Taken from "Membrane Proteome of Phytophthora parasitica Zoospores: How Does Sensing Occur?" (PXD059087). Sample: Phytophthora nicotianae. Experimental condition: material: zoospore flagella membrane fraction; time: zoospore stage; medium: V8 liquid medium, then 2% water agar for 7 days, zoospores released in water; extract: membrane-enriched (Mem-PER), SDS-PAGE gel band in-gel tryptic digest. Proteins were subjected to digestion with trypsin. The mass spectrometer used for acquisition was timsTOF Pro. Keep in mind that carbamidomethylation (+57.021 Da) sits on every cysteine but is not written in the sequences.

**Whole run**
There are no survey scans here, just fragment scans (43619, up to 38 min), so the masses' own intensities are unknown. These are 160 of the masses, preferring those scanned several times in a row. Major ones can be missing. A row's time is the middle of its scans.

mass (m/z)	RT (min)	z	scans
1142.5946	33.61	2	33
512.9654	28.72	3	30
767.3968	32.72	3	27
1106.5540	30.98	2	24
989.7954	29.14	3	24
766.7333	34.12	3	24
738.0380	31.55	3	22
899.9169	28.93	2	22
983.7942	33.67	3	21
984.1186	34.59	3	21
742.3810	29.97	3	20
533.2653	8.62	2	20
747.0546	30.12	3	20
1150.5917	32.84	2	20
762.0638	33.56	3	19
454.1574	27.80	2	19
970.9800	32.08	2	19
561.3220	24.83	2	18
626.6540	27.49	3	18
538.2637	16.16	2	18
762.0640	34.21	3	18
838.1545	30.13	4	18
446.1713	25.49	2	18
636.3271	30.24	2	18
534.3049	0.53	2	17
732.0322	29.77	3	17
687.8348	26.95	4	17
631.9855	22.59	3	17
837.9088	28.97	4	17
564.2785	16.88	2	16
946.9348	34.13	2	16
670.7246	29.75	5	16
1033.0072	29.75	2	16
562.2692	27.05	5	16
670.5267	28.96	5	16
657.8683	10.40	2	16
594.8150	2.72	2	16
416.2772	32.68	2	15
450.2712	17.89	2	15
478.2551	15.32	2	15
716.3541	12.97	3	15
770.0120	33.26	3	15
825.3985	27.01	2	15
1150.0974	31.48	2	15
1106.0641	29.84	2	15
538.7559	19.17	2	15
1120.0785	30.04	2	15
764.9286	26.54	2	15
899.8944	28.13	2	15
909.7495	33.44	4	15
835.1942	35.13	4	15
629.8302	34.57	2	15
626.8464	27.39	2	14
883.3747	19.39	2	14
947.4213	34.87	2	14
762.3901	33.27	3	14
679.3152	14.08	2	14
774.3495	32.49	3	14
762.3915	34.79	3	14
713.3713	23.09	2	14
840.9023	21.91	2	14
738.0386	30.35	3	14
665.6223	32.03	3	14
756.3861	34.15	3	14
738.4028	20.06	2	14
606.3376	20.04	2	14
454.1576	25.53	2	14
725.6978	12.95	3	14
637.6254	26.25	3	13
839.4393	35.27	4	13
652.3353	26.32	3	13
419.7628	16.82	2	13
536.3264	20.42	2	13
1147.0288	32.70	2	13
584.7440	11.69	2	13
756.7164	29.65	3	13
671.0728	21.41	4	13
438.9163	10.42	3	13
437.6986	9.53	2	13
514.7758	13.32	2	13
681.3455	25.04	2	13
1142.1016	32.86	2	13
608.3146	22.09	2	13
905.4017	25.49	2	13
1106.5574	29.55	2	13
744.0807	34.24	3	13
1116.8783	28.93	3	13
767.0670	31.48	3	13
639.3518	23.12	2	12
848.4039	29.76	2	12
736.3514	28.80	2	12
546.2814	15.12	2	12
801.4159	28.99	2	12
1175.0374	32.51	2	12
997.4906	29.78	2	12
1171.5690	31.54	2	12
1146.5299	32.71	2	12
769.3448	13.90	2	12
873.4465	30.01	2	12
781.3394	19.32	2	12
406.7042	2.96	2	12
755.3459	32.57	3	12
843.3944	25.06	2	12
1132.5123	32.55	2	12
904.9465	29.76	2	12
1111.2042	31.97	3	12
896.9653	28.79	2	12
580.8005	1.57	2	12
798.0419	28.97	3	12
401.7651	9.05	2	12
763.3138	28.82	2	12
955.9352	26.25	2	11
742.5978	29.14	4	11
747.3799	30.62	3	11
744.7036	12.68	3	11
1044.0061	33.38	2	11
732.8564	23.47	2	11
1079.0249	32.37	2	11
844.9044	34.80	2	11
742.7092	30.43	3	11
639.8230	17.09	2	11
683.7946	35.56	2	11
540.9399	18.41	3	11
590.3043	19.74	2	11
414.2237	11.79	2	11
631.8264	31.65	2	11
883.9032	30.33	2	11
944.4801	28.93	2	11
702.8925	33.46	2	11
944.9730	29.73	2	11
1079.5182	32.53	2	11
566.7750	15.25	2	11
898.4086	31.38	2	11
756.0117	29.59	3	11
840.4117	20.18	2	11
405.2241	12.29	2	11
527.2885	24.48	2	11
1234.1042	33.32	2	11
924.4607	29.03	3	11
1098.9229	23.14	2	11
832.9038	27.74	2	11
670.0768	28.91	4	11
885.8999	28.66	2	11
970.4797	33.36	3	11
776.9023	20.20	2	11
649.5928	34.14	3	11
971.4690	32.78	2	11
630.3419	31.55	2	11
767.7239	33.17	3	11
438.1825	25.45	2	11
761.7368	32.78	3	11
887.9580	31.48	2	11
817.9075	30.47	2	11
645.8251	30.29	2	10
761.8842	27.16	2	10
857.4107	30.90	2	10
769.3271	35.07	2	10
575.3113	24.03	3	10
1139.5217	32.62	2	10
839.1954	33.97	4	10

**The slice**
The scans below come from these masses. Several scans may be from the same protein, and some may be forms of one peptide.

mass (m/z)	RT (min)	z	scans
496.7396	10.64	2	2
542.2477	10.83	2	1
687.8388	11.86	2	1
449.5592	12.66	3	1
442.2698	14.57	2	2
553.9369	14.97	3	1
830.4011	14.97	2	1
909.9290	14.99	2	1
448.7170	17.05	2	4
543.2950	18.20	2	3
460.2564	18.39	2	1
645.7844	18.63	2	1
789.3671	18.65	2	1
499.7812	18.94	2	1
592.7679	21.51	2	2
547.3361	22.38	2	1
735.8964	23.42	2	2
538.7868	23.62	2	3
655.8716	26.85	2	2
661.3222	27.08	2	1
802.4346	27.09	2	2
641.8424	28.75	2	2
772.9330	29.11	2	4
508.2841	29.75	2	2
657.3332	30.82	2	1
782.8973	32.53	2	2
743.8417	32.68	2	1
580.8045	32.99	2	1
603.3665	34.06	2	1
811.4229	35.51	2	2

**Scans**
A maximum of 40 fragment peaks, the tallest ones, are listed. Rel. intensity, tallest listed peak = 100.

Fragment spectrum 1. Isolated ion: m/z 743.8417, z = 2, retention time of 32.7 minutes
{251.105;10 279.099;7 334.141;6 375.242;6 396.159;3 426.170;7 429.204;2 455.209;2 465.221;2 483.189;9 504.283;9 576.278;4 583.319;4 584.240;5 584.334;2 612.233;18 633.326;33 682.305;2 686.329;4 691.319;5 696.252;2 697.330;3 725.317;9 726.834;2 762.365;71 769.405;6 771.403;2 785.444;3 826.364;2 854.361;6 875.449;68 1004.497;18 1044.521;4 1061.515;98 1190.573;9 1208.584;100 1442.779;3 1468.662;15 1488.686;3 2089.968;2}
Proposed sequence: DYFGELEEESIR (high, 99%)
Protein: SAGA-associated factor 29 (AM588_10007196, A0A0W8DNL8)
Labelled peaks: 1208.584 y10 | 1061.515 y9 | 762.365 y6 | 875.449 y7 | 633.326 y5 | 1004.497 y8 | 612.233 b5 | 251.105 a2 | 725.317 b6 | 504.283 y4 | 1190.573 y10-H2O | 483.189 b4 | 279.099 b2 | 426.170 b3 | 854.361 b7 | 334.141 internal-FGE | 375.242 y3 | 584.240 a5 | 686.329 y11++ | 826.364 a7

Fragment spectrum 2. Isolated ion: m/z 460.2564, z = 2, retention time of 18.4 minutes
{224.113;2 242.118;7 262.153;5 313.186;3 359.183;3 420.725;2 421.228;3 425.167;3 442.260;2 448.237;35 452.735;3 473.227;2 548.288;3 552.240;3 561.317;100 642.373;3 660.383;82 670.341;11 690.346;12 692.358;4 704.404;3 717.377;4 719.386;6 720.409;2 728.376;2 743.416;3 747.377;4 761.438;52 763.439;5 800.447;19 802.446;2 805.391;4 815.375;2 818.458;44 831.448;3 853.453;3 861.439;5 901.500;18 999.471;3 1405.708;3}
Proposed sequence: TGTVLWSR (high, 99%)
Protein: Signal recognition particle receptor subunit alpha (AM587_10017705, A0A0W8AZR4)
Labelled peaks: 561.317 y4 | 660.383 y5 | 761.438 y6 | 818.458 y7 | 448.237 y3 | 800.447 y7-H2O | 242.118 b3-H2O | 262.153 y2 | 743.416 y6-H2O | 642.373 y5-H2O

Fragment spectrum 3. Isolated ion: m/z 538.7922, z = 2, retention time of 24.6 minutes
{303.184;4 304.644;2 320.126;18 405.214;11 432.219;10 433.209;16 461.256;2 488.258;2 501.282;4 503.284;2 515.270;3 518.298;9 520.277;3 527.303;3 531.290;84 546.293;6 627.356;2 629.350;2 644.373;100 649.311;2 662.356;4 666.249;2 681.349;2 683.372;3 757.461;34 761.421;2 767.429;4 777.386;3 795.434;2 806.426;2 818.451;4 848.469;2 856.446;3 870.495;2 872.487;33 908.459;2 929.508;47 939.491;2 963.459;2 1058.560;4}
Proposed sequence: FGDLIVEQR (high, 99%)
Protein: DNA-binding protein, 42 kDa (L916_17666, W2I4Q7)
Labelled peaks: 644.373 y5 | 531.290 y4 | 929.508 y8 | 757.461 y6 | 872.487 y7 | 320.126 b3 | 433.209 b4 | 405.214 a4 | 432.219 y3 | 518.298 a5 | 546.293 b5 | 627.356 b6-H2O

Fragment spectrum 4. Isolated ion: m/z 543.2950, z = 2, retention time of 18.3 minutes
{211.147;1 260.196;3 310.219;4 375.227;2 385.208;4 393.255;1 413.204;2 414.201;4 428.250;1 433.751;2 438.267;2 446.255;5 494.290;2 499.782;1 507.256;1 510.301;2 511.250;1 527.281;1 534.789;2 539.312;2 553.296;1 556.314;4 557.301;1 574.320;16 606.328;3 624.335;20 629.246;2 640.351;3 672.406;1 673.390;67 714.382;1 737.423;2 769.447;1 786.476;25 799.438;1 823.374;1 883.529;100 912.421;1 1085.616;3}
Proposed sequence: SDPIVQADIK (high, 99%)
Protein: Heat shock protein 70 (Hsp70a, Q6SL82)
Labelled peaks: 883.529 y8 | 673.390 y6 | 786.476 y7 | 624.335 internal-PIVQAD | 574.320 y5 | 414.201 internal-VQAD | 385.208 a4 | 556.314 y5-H2O | 260.196 y2 | 433.751 y8-NH3++ | 375.227 y3 | 534.789 parent-NH3++ | 413.204 b4 | 211.147 internal-PI | 428.250 y4-H2O | 499.782 y9++ | 557.301 y5-NH3 | 769.447 y7-NH3

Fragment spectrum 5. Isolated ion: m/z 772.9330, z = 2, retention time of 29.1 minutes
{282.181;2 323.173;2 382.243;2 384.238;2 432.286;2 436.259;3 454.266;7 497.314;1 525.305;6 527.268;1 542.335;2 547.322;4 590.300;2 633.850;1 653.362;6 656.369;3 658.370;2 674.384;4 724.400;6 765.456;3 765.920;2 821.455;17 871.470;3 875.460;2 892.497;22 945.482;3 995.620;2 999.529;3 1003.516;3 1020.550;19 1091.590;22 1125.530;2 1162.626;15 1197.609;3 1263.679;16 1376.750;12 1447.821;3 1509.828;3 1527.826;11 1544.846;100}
Proposed sequence: no peptide assigned

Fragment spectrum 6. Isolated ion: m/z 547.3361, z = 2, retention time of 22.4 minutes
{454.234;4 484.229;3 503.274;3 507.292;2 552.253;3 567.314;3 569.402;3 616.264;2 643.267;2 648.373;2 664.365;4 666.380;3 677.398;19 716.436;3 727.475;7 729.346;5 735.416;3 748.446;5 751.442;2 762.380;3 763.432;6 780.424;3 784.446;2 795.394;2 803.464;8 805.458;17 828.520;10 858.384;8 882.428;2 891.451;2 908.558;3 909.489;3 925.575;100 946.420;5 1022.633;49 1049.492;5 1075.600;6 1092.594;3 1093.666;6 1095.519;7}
Proposed sequence: APPTASPLVLK (high, 99%)
Protein: non-specific serine/threonine protein kinase (L917_10181, W2L3P3)
Labelled peaks: 925.575 y9 | 1022.633 y10 | 828.520 y8 | 727.475 y7 | 1093.666 parent | 454.234 internal-PPTAS | 908.558 y9-NH3 | 567.314 internal-PTASPL | 569.402 y5 | 735.416 b8

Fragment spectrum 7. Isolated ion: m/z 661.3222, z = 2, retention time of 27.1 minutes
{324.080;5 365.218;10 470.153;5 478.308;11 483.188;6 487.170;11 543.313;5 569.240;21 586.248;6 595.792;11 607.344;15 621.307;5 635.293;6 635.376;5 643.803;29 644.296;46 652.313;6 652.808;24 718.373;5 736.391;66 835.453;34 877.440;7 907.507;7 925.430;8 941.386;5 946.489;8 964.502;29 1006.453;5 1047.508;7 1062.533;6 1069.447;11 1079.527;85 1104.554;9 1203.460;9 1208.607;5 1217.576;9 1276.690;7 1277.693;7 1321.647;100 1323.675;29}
Proposed sequence: NQDEVEEIFAK (high, 99%)
Protein: proline--tRNA ligase (L914_21107, W2M4K8)
Labelled peaks: 1079.527 y9 | 736.391 y6 | 835.453 y7 | 964.502 y8 | 652.808 parent-NH3++ | 607.344 y5 | 478.308 y4 | 595.792 y10-NH3++ | 487.170 b4 | 365.218 y3 | 946.489 y8-H2O | 586.248 b5 | 652.313 parent-H2O++ | 718.373 y6-H2O | 470.153 b4-NH3

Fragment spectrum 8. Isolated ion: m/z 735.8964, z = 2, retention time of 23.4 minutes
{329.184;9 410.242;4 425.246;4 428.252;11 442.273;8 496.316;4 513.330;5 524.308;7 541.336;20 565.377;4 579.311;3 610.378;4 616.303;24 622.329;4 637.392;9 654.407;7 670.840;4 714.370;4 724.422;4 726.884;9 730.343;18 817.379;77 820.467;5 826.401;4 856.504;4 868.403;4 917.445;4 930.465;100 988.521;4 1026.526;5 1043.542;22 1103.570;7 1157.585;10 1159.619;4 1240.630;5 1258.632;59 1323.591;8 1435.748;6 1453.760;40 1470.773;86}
Proposed sequence: IVTNILSNPENEK (high, 99%)
Protein: UBX domain-containing protein (L914_06548, W2NKN1)
Labelled peaks: 930.465 y8 | 817.379 y7 | 1258.632 y11 | 616.303 y5 | 1043.542 y9 | 541.336 b5 | 730.343 y6 | 428.252 b4 | 1157.585 y10 | 329.184 internal-TNI | 726.884 parent-H2O++ | 637.392 b6-NH3 | 524.308 b5-NH3 | 1026.526 y9-NH3 | 1240.630 y11-H2O | 724.422 b7-NH3 | 670.840 y12-NH3++ | 410.242 b4-H2O

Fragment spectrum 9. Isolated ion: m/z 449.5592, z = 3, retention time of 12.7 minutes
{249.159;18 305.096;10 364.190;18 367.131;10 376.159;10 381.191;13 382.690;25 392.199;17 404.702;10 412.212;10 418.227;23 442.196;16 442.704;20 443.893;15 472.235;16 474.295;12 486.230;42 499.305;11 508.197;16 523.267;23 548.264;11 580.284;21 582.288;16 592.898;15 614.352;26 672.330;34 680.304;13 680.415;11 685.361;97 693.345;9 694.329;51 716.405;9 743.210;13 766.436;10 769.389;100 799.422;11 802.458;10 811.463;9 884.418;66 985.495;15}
Proposed sequence: LYSVDPSVSHDK (fairly high, 90%)
Protein: Uncharacterized protein (AM588_10008765, A0A0W8DV19)
Labelled peaks: 769.389 y7 | 884.418 y8 | 486.230 y4 | 672.330 y6 | 442.704 y8++ | 364.190 b3 | 249.159 a2 | 381.191 y3-H2O

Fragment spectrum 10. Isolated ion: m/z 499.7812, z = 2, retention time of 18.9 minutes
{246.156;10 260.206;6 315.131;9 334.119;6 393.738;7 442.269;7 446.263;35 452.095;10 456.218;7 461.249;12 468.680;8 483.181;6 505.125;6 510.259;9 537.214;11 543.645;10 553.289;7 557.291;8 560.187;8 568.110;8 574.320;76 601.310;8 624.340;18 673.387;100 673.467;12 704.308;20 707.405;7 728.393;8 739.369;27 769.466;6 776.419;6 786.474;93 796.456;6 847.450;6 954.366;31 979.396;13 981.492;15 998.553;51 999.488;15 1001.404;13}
Relative to scan 4, this peptide measures about 87.03 Da lighter. The peaks in common include that scan's y5, y6 and y7.
Proposed sequence: DPIVQADIK (high, 99%)
Protein: Heat shock protein 70 (Hsp70a, Q6SL82)
Labelled peaks: 673.387 y6 | 786.474 y7 | 574.320 y5 | 998.553 parent | 446.263 y4 | 739.369 b7 | 624.340 b6 | 315.131 internal-QAD | 557.291 y5-NH3 | 393.738 y7++ | 553.289 b5 | 442.269 y8++

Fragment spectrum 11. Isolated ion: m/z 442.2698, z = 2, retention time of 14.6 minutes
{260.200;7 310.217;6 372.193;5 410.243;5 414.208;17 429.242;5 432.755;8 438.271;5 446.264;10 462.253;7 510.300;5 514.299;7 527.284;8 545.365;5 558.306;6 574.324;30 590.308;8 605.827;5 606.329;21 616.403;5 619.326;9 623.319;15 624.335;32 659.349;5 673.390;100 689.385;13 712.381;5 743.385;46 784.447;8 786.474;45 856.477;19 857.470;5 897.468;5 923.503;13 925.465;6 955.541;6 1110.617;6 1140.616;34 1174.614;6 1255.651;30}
Against scan 10, this peptide measures about 115.02 Da lighter. The peaks in common include that scan's y4, y5, y6 and y7. Shifted by that mass: that scan's b5 to 438.271 (b4 here), b7 to 624.335 (b6 here).
Proposed sequence: PIVQADIK (high, 99%)
Protein: Heat shock protein 70 (Hsp70a, Q6SL82)
Labelled peaks: 673.390 y6 | 786.474 y7 | 624.335 b6 | 574.324 y5 | 606.329 b6-H2O | 446.264 y4 | 260.200 y2 | 310.217 b3 | 429.242 y4-NH3 | 438.271 b4

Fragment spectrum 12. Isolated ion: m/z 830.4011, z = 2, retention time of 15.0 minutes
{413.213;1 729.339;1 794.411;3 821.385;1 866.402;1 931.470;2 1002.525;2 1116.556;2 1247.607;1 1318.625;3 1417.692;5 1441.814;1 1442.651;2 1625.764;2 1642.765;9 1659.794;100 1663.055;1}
Proposed sequence: NQVAMNAHNTVFDAK (high, 99%)
Protein: Heat shock protein 70 (Hsp70a, Q6SL82)
Labelled peaks: 1659.794 parent | 1417.692 y13 | 1318.625 y12 | 794.411 y7 | 1116.556 y10 | 931.470 y8 | 1002.525 y9 | 1442.651 b13 | 1247.607 y11 | 821.385 parent-H2O++ | 413.213 b4 | 729.339 b7 | 866.402 b8

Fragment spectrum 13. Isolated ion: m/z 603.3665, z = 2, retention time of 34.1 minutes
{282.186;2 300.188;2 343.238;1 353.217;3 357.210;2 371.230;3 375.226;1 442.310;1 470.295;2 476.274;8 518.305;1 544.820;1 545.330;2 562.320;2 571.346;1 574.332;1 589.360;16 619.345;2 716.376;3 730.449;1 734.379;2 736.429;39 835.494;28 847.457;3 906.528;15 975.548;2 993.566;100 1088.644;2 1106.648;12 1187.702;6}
Proposed sequence: VLSAVFITDLK (high, 99%)
Protein: SAGA-associated factor 29 (AM588_10007196, A0A0W8DNL8)
Labelled peaks: 993.566 y9 | 736.429 y6 | 835.494 y7 | 589.360 y5 | 906.528 y8 | 1106.648 y10 | 476.274 y4 | 353.217 b4-H2O | 371.230 b4 | 282.186 b3-H2O | 1088.644 y10-H2O | 300.188 b3 | 975.548 y9-H2O | 357.210 y3-H2O | 470.295 b5 | 375.226 y3 | 730.449 b7 | 544.820 y10-H2O++ | 571.346 y5-H2O

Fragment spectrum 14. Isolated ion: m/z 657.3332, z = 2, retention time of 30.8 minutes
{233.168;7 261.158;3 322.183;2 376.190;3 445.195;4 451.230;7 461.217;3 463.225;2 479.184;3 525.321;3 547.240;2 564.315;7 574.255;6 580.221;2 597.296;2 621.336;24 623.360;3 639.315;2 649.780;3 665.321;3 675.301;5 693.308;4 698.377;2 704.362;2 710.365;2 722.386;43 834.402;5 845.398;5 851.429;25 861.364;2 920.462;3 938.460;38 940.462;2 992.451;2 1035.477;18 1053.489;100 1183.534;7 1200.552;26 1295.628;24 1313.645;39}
Proposed sequence: LFDSETGLEFR (fairly high, 90%)
Protein: Uncharacterized protein (AM588_10008765, A0A0W8DV19)
Labelled peaks: 1053.489 y9 | 722.386 y6 | 1313.645 parent | 938.460 y8 | 1200.552 y10 | 851.429 y7 | 621.336 y5 | 1035.477 y9-H2O | 1183.534 y10-NH3 | 564.315 y4 | 233.168 a2 | 451.230 y3 | 574.255 b5-H2O | 834.402 y7-NH3 | 675.301 b6-H2O | 845.398 b8-H2O | 693.308 b6 | 376.190 b3 | 461.217 y8-NH3++ | 920.462 y8-H2O | 261.158 b2 | 463.225 b4 | 992.451 b9 | 322.183 y2 | 704.362 y6-H2O

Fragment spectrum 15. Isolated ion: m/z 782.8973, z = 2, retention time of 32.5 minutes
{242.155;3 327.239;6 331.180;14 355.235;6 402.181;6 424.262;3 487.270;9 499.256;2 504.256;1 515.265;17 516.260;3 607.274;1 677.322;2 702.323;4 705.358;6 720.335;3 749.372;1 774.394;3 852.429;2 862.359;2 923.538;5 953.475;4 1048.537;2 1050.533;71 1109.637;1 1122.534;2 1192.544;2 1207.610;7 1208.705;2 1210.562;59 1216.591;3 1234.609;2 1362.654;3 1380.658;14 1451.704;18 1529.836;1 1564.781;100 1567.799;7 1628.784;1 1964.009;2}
Proposed sequence: IAGLCPTFTSWPSK (high, 99%)
Protein: EGF-like domain-containing protein (L914_20395, W2M749)
Labelled peaks: 1564.781 parent | 1050.533 y9 | 1210.562 y10 | 1451.704 y13 | 515.265 b5 | 1380.658 y12 | 487.270 a5 | 705.358 y6 | 327.239 a4 | 402.181 internal-AGLC | 355.235 b4 | 953.475 y8 | 720.335 internal-PTFTSW | 1362.654 y12-H2O | 1216.591 b11-H2O | 1192.544 y10-H2O | 852.429 y7 | 1234.609 b11

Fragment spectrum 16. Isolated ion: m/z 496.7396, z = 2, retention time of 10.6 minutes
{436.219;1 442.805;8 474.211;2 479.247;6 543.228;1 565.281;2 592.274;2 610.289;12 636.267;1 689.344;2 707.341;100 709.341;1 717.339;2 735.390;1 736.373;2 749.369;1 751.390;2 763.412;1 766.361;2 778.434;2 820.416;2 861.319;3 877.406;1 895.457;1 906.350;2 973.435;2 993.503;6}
Proposed sequence: GDIPMSASSK (fairly high, 90%)
Protein: SAGA-associated factor 29 (AM588_10007196, A0A0W8DNL8)
Labelled peaks: 707.341 y7 | 610.289 y6 | 479.247 y5 | 820.416 y8 | 592.274 y6-H2O

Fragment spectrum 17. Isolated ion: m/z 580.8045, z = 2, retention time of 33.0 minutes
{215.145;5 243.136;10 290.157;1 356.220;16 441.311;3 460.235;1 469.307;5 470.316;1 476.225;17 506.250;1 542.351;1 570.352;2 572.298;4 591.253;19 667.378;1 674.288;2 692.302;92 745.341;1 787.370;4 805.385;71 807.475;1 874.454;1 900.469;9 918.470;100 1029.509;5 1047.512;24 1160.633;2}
Proposed sequence: LELLTDWDR (high, 99%)
Protein: Uncharacterized protein (AM587_10017157, W2N7R5)
Labelled peaks: 918.470 y7 | 692.302 y5 | 805.385 y6 | 1047.512 y8 | 591.253 y4 | 476.225 y3 | 356.220 b3 | 243.136 b2 | 1029.509 y8-H2O | 469.307 b4 | 787.370 y6-H2O | 441.311 a4 | 674.288 y5-H2O | 570.352 b5

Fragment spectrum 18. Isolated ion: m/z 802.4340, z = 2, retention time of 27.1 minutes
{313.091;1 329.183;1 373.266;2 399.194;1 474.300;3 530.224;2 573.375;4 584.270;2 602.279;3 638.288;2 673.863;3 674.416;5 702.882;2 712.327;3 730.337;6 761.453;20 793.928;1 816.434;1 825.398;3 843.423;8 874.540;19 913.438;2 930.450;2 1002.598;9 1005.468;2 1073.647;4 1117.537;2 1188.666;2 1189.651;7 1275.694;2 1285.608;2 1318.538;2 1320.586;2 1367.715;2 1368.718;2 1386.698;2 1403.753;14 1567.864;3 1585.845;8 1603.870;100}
Proposed sequence: SLGASDAQLSTVTVVR (high, 99%)
Protein: Folate-Biopterin Transporter (FBT) family (AM587_10009346, A0A0W8D7V6)
Labelled peaks: 1603.870 parent | 761.453 y7 | 874.540 y8 | 1403.753 y14 | 1002.598 y9 | 843.423 b9 | 730.337 b8 | 674.416 y6 | 1073.647 y10 | 573.375 y5 | 474.300 y4 | 673.863 y13++ | 712.327 b8-H2O | 602.279 b7 | 1275.694 y12 | 584.270 b7-H2O | 1188.666 y11 | 930.450 b10 | 913.438 b10-NH3 | 793.928 parent-NH3++ | 329.183 b4

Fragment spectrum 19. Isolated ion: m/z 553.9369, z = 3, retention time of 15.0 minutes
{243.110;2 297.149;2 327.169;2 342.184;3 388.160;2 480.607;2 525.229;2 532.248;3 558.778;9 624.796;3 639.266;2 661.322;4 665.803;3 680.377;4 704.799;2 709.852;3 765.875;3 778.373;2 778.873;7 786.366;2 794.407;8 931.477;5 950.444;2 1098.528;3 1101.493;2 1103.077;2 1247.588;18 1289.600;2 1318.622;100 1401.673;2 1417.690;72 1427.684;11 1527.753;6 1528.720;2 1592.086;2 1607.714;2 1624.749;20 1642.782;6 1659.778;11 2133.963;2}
The same neutral mass as scan 12, at another charge and at about the same time. Shared peaks include that scan's y7, y8, y11, y12 and y13.
Proposed sequence: NQVAMNAHNTVFDAK (fairly high, 90%)
Protein: Heat shock protein 70 (Hsp70a, Q6SL82)
Labelled peaks: 1318.622 y12 | 1417.690 y13 | 1247.588 y11 | 558.778 y10++ | 794.407 y7 | 1527.753 y14-H2O | 931.477 y8 | 342.184 b3 | 532.248 b10-H2O++ | 1098.528 y10-H2O | 243.110 b2 | 1528.720 y14-NH3

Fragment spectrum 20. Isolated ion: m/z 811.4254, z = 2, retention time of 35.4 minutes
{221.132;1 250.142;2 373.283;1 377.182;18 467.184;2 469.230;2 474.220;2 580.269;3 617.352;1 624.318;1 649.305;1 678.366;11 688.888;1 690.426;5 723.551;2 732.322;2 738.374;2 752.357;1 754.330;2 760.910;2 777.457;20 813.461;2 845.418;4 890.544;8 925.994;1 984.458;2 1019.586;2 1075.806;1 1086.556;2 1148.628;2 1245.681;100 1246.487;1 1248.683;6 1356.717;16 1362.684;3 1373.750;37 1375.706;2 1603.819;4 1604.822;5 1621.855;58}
Proposed sequence: TFQPEEISSMVLIK (high, 99%)
Protein: Heat shock protein 70 (Hsp70a, Q6SL82)
Labelled peaks: 1245.681 y11 | 1621.855 parent | 1373.750 y12 | 777.457 y7 | 377.182 b3 | 1356.717 y12-NH3 | 678.366 y12-H2O++ | 890.544 y8 | 690.426 y6 | 732.322 b6 | 1148.628 y10 | 1019.586 y9 | 469.230 internal-PEEI | 760.910 y13++ | 221.132 a2 | 373.283 y3

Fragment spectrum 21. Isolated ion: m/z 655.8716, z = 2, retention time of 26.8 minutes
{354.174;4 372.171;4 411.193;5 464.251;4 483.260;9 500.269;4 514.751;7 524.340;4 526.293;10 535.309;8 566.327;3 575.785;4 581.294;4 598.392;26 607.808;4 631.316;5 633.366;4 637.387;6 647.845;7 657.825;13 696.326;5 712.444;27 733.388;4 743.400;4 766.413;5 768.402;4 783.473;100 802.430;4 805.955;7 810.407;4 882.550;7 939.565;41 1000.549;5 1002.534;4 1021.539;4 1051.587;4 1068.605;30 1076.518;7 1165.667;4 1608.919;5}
Proposed sequence: ELEGVANPILQK (high, 99%)
Protein: Heat shock protein 70 (Hsp70a, Q6SL82)
Labelled peaks: 783.473 y7 | 939.565 y9 | 1068.605 y10 | 712.444 y6 | 598.392 y5 | 526.293 y10-NH3++ | 882.550 y8 | 696.326 b7-NH3 | 411.193 b4-H2O | 581.294 b6-H2O | 810.407 b8 | 1051.587 y10-NH3 | 372.171 b3

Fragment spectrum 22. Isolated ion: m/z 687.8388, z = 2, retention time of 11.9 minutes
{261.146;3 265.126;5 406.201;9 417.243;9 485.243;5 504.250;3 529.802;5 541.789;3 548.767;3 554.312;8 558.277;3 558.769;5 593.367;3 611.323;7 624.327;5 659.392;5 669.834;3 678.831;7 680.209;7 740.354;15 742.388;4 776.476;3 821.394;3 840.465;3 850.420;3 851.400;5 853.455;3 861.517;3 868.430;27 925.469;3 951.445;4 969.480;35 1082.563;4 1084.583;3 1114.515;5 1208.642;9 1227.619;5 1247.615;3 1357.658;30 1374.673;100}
Proposed sequence: EYITQEGHRLE (high, 99%)
Protein: SAGA-associated factor 29 (AM588_10007196, A0A0W8DNL8)
Labelled peaks: 1374.673 parent | 969.480 y8 | 868.430 y7 | 740.354 y6 | 417.243 y3 | 406.201 b3 | 554.312 y4 | 678.831 parent-H2O++ | 611.323 y5 | 1227.619 b10 | 1114.515 b9 | 851.400 y7-NH3 | 485.243 y8++ | 1082.563 y9 | 541.789 y9++ | 261.146 y2 | 548.767 b9-H2O++ | 850.420 y7-H2O

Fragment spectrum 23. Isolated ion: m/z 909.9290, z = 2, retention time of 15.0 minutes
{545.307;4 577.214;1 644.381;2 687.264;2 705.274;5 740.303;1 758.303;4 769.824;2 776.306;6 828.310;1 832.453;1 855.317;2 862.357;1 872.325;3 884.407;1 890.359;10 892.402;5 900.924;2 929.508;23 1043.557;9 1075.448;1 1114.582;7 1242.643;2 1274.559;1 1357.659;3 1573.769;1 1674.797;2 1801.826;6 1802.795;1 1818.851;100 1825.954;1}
Proposed sequence: GSTESDGAANPSTVELQR (high, 99%)
Protein: Dynein heavy chain, cytoplasmic (L917_11449, W2KZ87)
Labelled peaks: 1818.851 parent | 929.508 y8 | 890.359 b10 | 1043.557 y9 | 1114.582 y10 | 776.306 b9 | 705.274 b8 | 758.303 b9-H2O | 545.307 y4 | 872.325 b10-H2O | 1357.659 y13 | 900.924 parent-H2O++ | 1674.797 y16 | 687.264 b8-H2O | 1242.643 y12 | 644.381 y5 | 862.357 a10 | 832.453 y7 | 1274.559 b14 | 577.214 b6 | 1573.769 y15

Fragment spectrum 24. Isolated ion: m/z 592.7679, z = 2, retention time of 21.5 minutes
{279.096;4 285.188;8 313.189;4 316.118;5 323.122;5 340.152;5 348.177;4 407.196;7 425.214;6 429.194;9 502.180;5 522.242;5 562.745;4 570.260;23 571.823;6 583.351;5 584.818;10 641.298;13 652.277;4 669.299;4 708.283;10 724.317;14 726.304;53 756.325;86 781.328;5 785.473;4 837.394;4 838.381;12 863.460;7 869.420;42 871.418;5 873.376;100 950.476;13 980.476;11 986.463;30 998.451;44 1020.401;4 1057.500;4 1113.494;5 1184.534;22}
Proposed sequence: ADELDAYMEK (fairly high, 90%)
Protein: Kinesin-associated protein 3 (L917_00692, W2LZT7)
Labelled peaks: 756.325 y6 | 998.451 y8 | 869.420 y7 | 570.260 y4 | 641.298 y5 | 429.194 b4 | 407.196 y3 | 316.118 b3 | 1113.494 y9 | 1020.401 b9-H2O

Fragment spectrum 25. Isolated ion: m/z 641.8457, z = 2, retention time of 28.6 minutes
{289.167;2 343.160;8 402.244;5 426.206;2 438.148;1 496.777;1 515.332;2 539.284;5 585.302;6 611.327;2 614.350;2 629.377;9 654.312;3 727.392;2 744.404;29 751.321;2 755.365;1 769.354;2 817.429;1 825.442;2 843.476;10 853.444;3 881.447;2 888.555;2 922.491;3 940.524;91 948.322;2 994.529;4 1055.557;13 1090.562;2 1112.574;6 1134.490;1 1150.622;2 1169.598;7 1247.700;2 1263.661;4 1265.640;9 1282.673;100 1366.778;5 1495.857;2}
Proposed sequence: LGGDPVDNLINR (high, 99%)
Protein: Signal recognition particle receptor subunit alpha (AM587_10017705, A0A0W8AZR4)
Labelled peaks: 940.524 y8 | 744.404 y6 | 1055.557 y9 | 843.476 y7 | 629.377 y5 | 343.160 b4 | 1169.598 y11 | 585.302 y11++ | 1112.574 y10 | 539.284 b6 | 402.244 y3 | 994.529 b10 | 654.312 b7 | 853.444 a9 | 289.167 y2 | 1090.562 b11-H2O | 515.332 y4 | 881.447 b9 | 751.321 b8-NH3

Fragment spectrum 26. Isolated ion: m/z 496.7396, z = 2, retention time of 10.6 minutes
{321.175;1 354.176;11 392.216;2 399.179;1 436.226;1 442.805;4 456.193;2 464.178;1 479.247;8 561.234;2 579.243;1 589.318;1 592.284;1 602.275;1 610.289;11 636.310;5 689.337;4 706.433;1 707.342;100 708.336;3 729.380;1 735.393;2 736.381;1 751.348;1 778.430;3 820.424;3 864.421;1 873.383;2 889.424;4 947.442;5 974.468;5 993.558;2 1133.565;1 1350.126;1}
The same precursor as scan 16 and at about the same time. Shared peaks include that scan's y5, y6, y7 and y8.
Proposed sequence: GDIPMSASSK (high, 99%)
Protein: SAGA-associated factor 29 (AM588_10007196, A0A0W8DNL8)
Labelled peaks: 707.342 y7 | 610.289 y6 | 354.176 y7++ | 479.247 y5 | 689.337 y7-H2O | 820.424 y8 | 392.216 y4 | 561.234 internal-PMSASS | 592.284 y6-H2O | 321.175 y3

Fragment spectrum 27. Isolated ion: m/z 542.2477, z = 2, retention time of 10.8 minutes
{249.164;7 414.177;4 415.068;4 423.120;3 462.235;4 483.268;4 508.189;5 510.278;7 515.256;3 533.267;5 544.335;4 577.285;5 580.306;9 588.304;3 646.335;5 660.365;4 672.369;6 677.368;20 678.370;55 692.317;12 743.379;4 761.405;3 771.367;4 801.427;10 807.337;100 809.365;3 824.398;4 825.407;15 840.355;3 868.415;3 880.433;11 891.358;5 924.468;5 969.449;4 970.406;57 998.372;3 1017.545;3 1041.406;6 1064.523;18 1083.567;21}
Proposed sequence: LYDDDVESK (high, 99%)
Protein: Kinesin-associated protein 3 (L917_00692, W2LZT7)
Labelled peaks: 807.337 y7 | 970.406 y8 | 692.317 y6 | 249.164 a2 | 577.285 y5

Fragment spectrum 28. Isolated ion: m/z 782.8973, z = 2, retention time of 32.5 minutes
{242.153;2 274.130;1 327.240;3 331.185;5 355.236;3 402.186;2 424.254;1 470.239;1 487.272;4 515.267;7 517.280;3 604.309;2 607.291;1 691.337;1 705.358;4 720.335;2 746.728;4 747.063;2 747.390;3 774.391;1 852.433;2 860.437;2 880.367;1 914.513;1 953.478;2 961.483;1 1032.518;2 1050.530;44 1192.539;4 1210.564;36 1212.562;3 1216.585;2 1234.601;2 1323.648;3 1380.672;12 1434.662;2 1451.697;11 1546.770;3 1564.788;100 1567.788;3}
Same precursor as scan 15 and at about the same time. Recurring here: scan 15's b11, y6, y7, y8, y9, y10, y12 and y13.
Proposed sequence: IAGLCPTFTSWPSK (high, 99%)
Protein: EGF-like domain-containing protein (L914_20395, W2M749)
Labelled peaks: 1564.788 parent | 1050.530 y9 | 1210.564 y10 | 1380.672 y12 | 1451.697 y13 | 515.267 b5 | 487.272 a5 | 705.358 y6 | 355.236 b4 | 327.240 a4 | 517.280 y4 | 1323.648 y11 | 402.186 internal-AGLC | 604.309 y5 | 242.153 b3 | 1216.585 b11-H2O | 1234.601 b11 | 720.335 internal-PTFTSW | 953.478 y8 | 1032.518 y9-H2O | 860.437 b8 | 852.433 y7 | 774.391 parent-NH3++ | 961.483 b9

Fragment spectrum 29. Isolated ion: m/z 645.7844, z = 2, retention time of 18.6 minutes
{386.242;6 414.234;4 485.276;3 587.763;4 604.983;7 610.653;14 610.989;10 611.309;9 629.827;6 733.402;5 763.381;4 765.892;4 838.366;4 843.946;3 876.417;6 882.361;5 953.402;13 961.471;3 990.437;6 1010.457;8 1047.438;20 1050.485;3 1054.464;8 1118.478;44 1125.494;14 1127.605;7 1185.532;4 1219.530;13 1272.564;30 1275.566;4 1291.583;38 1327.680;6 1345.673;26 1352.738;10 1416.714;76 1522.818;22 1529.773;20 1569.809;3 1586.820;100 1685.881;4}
Proposed sequence: ATAGDTHLGGEDF (fairly high, 85%)
Protein: Heat shock protein 70 (Hsp70a, Q6SL82)
Labelled peaks: 1118.478 y11 | 1047.438 y10 | 1125.494 b12 | 1219.530 y12 | 1010.457 b11

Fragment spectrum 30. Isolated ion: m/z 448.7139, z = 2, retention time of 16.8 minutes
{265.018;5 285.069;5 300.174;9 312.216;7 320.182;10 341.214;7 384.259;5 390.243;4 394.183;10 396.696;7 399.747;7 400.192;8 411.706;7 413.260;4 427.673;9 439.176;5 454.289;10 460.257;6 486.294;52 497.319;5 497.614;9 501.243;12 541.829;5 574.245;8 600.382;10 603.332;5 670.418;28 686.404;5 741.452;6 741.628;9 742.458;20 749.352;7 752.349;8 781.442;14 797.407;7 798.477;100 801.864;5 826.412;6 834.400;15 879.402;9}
Proposed sequence: not identified

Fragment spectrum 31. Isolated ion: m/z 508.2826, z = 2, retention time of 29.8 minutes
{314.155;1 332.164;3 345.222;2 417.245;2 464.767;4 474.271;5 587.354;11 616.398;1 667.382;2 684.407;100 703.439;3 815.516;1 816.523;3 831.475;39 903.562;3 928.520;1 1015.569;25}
Proposed sequence: SPFPLEGLR (high, 99%)
Protein: non-specific serine/threonine protein kinase (L917_10181, W2L3P3)
Labelled peaks: 684.407 y6 | 831.475 y7 | 587.354 y5 | 474.271 y4 | 464.767 y8++ | 332.164 b3 | 345.222 y3 | 667.382 y6-NH3 | 928.520 y8 | 314.155 b3-H2O

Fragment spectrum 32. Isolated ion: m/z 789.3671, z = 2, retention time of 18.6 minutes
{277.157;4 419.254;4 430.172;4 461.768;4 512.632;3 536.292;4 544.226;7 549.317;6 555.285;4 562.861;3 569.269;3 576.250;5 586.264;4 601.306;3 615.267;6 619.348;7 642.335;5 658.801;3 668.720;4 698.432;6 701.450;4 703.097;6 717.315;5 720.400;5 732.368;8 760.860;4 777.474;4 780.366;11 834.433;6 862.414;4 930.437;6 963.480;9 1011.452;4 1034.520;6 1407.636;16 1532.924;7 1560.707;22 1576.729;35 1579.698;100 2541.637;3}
Proposed sequence: GLEDEAENTATSAAAK (fairly high, 90%)
Protein: proline--tRNA ligase (L914_21107, W2M4K8)
Labelled peaks: 1407.636 y14 | 780.366 parent-H2O++ | 963.480 y10 | 544.226 b5 | 619.348 y7 | 834.433 y9 | 615.267 b6 | 1034.520 y11 | 720.400 y8 | 760.860 y15++

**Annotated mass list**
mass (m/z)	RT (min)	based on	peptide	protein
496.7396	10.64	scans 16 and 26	GDIPMSASSK	SAGA-associated factor 29 (A0A0W8DNL8)
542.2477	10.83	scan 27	LYDDDVESK	Kinesin-associated protein 3 (W2LZT7)
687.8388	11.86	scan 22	EYITQEGHRLE	SAGA-associated factor 29 (A0A0W8DNL8)
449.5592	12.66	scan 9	LYSVDPSVSHDK	Uncharacterized protein (A0A0W8DV19)
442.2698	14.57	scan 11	PIVQADIK	Hsp70a
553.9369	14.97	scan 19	NQVAMNAHNTVFDAK	Hsp70a
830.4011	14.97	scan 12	NQVAMNAHNTVFDAK	Hsp70a
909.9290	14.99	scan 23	GSTESDGAANPSTVELQR	Dynein heavy chain, cytoplasmic (W2KZ87)
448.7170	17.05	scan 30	not assigned	-
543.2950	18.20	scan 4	SDPIVQADIK	Hsp70a
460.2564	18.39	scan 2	TGTVLWSR	Signal recognition particle receptor subunit alpha (A0A0W8AZR4)
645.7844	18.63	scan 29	ATAGDTHLGGEDF	Hsp70a
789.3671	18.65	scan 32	GLEDEAENTATSAAAK	proline--tRNA ligase (W2M4K8)
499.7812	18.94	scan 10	DPIVQADIK	Hsp70a
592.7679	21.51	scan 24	ADELDAYMEK	Kinesin-associated protein 3 (W2LZT7)
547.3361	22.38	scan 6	APPTASPLVLK	non-specific serine/threonine protein kinase (W2L3P3)
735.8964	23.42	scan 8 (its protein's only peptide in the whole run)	IVTNILSNPENEK	UBX domain-containing protein (W2NKN1) (rests on one peptide)
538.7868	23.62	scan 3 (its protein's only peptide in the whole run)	FGDLIVEQR	DNA-binding protein, 42 kDa (W2I4Q7) (rests on one peptide)
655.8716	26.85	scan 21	ELEGVANPILQK	Hsp70a
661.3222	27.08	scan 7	NQDEVEEIFAK	proline--tRNA ligase (W2M4K8)
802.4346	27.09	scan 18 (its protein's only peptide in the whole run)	SLGASDAQLSTVTVVR	Folate-Biopterin Transporter (FBT) family (A0A0W8D7V6) (rests on one peptide)
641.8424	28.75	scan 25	LGGDPVDNLINR	Signal recognition particle receptor subunit alpha (A0A0W8AZR4)
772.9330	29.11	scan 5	not assigned	-
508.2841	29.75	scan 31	SPFPLEGLR	non-specific serine/threonine protein kinase (W2L3P3)
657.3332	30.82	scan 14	LFDSETGLEFR	Uncharacterized protein (A0A0W8DV19)
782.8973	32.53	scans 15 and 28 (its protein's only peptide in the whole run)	IAGLCPTFTSWPSK	EGF-like domain-containing protein (W2M749) (rests on one peptide)
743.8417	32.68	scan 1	DYFGELEEESIR	SAGA-associated factor 29 (A0A0W8DNL8)
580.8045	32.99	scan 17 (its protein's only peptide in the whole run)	LELLTDWDR	Uncharacterized protein (W2N7R5) (rests on one peptide)
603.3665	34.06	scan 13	VLSAVFITDLK	SAGA-associated factor 29 (A0A0W8DNL8)
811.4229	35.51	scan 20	TFQPEEISSMVLIK	Hsp70a

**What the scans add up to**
- Scans 1, 13, 16, 22 and 26: 4 peptides of SAGA-associated factor 29 (AM588_10007196, A0A0W8DNL8). These scans cover residues 2-12, 23-32, 108-119 and 148-158 of its 441 residues.
- Scans 2 and 25: 2 peptides of Signal recognition particle receptor subunit alpha (AM587_10017705, A0A0W8AZR4). These scans cover residues 11-18 and 23-34 of its 601 residues.
- Scans 4, 10, 11, 12, 19, 20, 21 and 29: 7 peptides of Heat shock protein 70 (Hsp70a, Q6SL82). These scans cover residues 60-74, 82-91, 117-130, 224-236 and 602-613 of its 657 residues.
- Scans 6 and 31: 2 peptides of non-specific serine/threonine protein kinase (L917_10181, W2L3P3). These scans cover residues 41-51 and 241-249 of its 499 residues.
- Scans 7 and 32: 2 peptides of proline--tRNA ligase (L914_21107, W2M4K8). These scans cover residues 505-515 and 659-674 of its 711 residues.
- Scans 9 and 14: 2 peptides of Uncharacterized protein (AM588_10008765, A0A0W8DV19). These scans cover residues 30-40 and 89-100 of its 505 residues.
- Scans 24 and 27: 2 peptides of Kinesin-associated protein 3 (L917_00692, W2LZT7). These scans cover residues 28-46 of its 640 residues.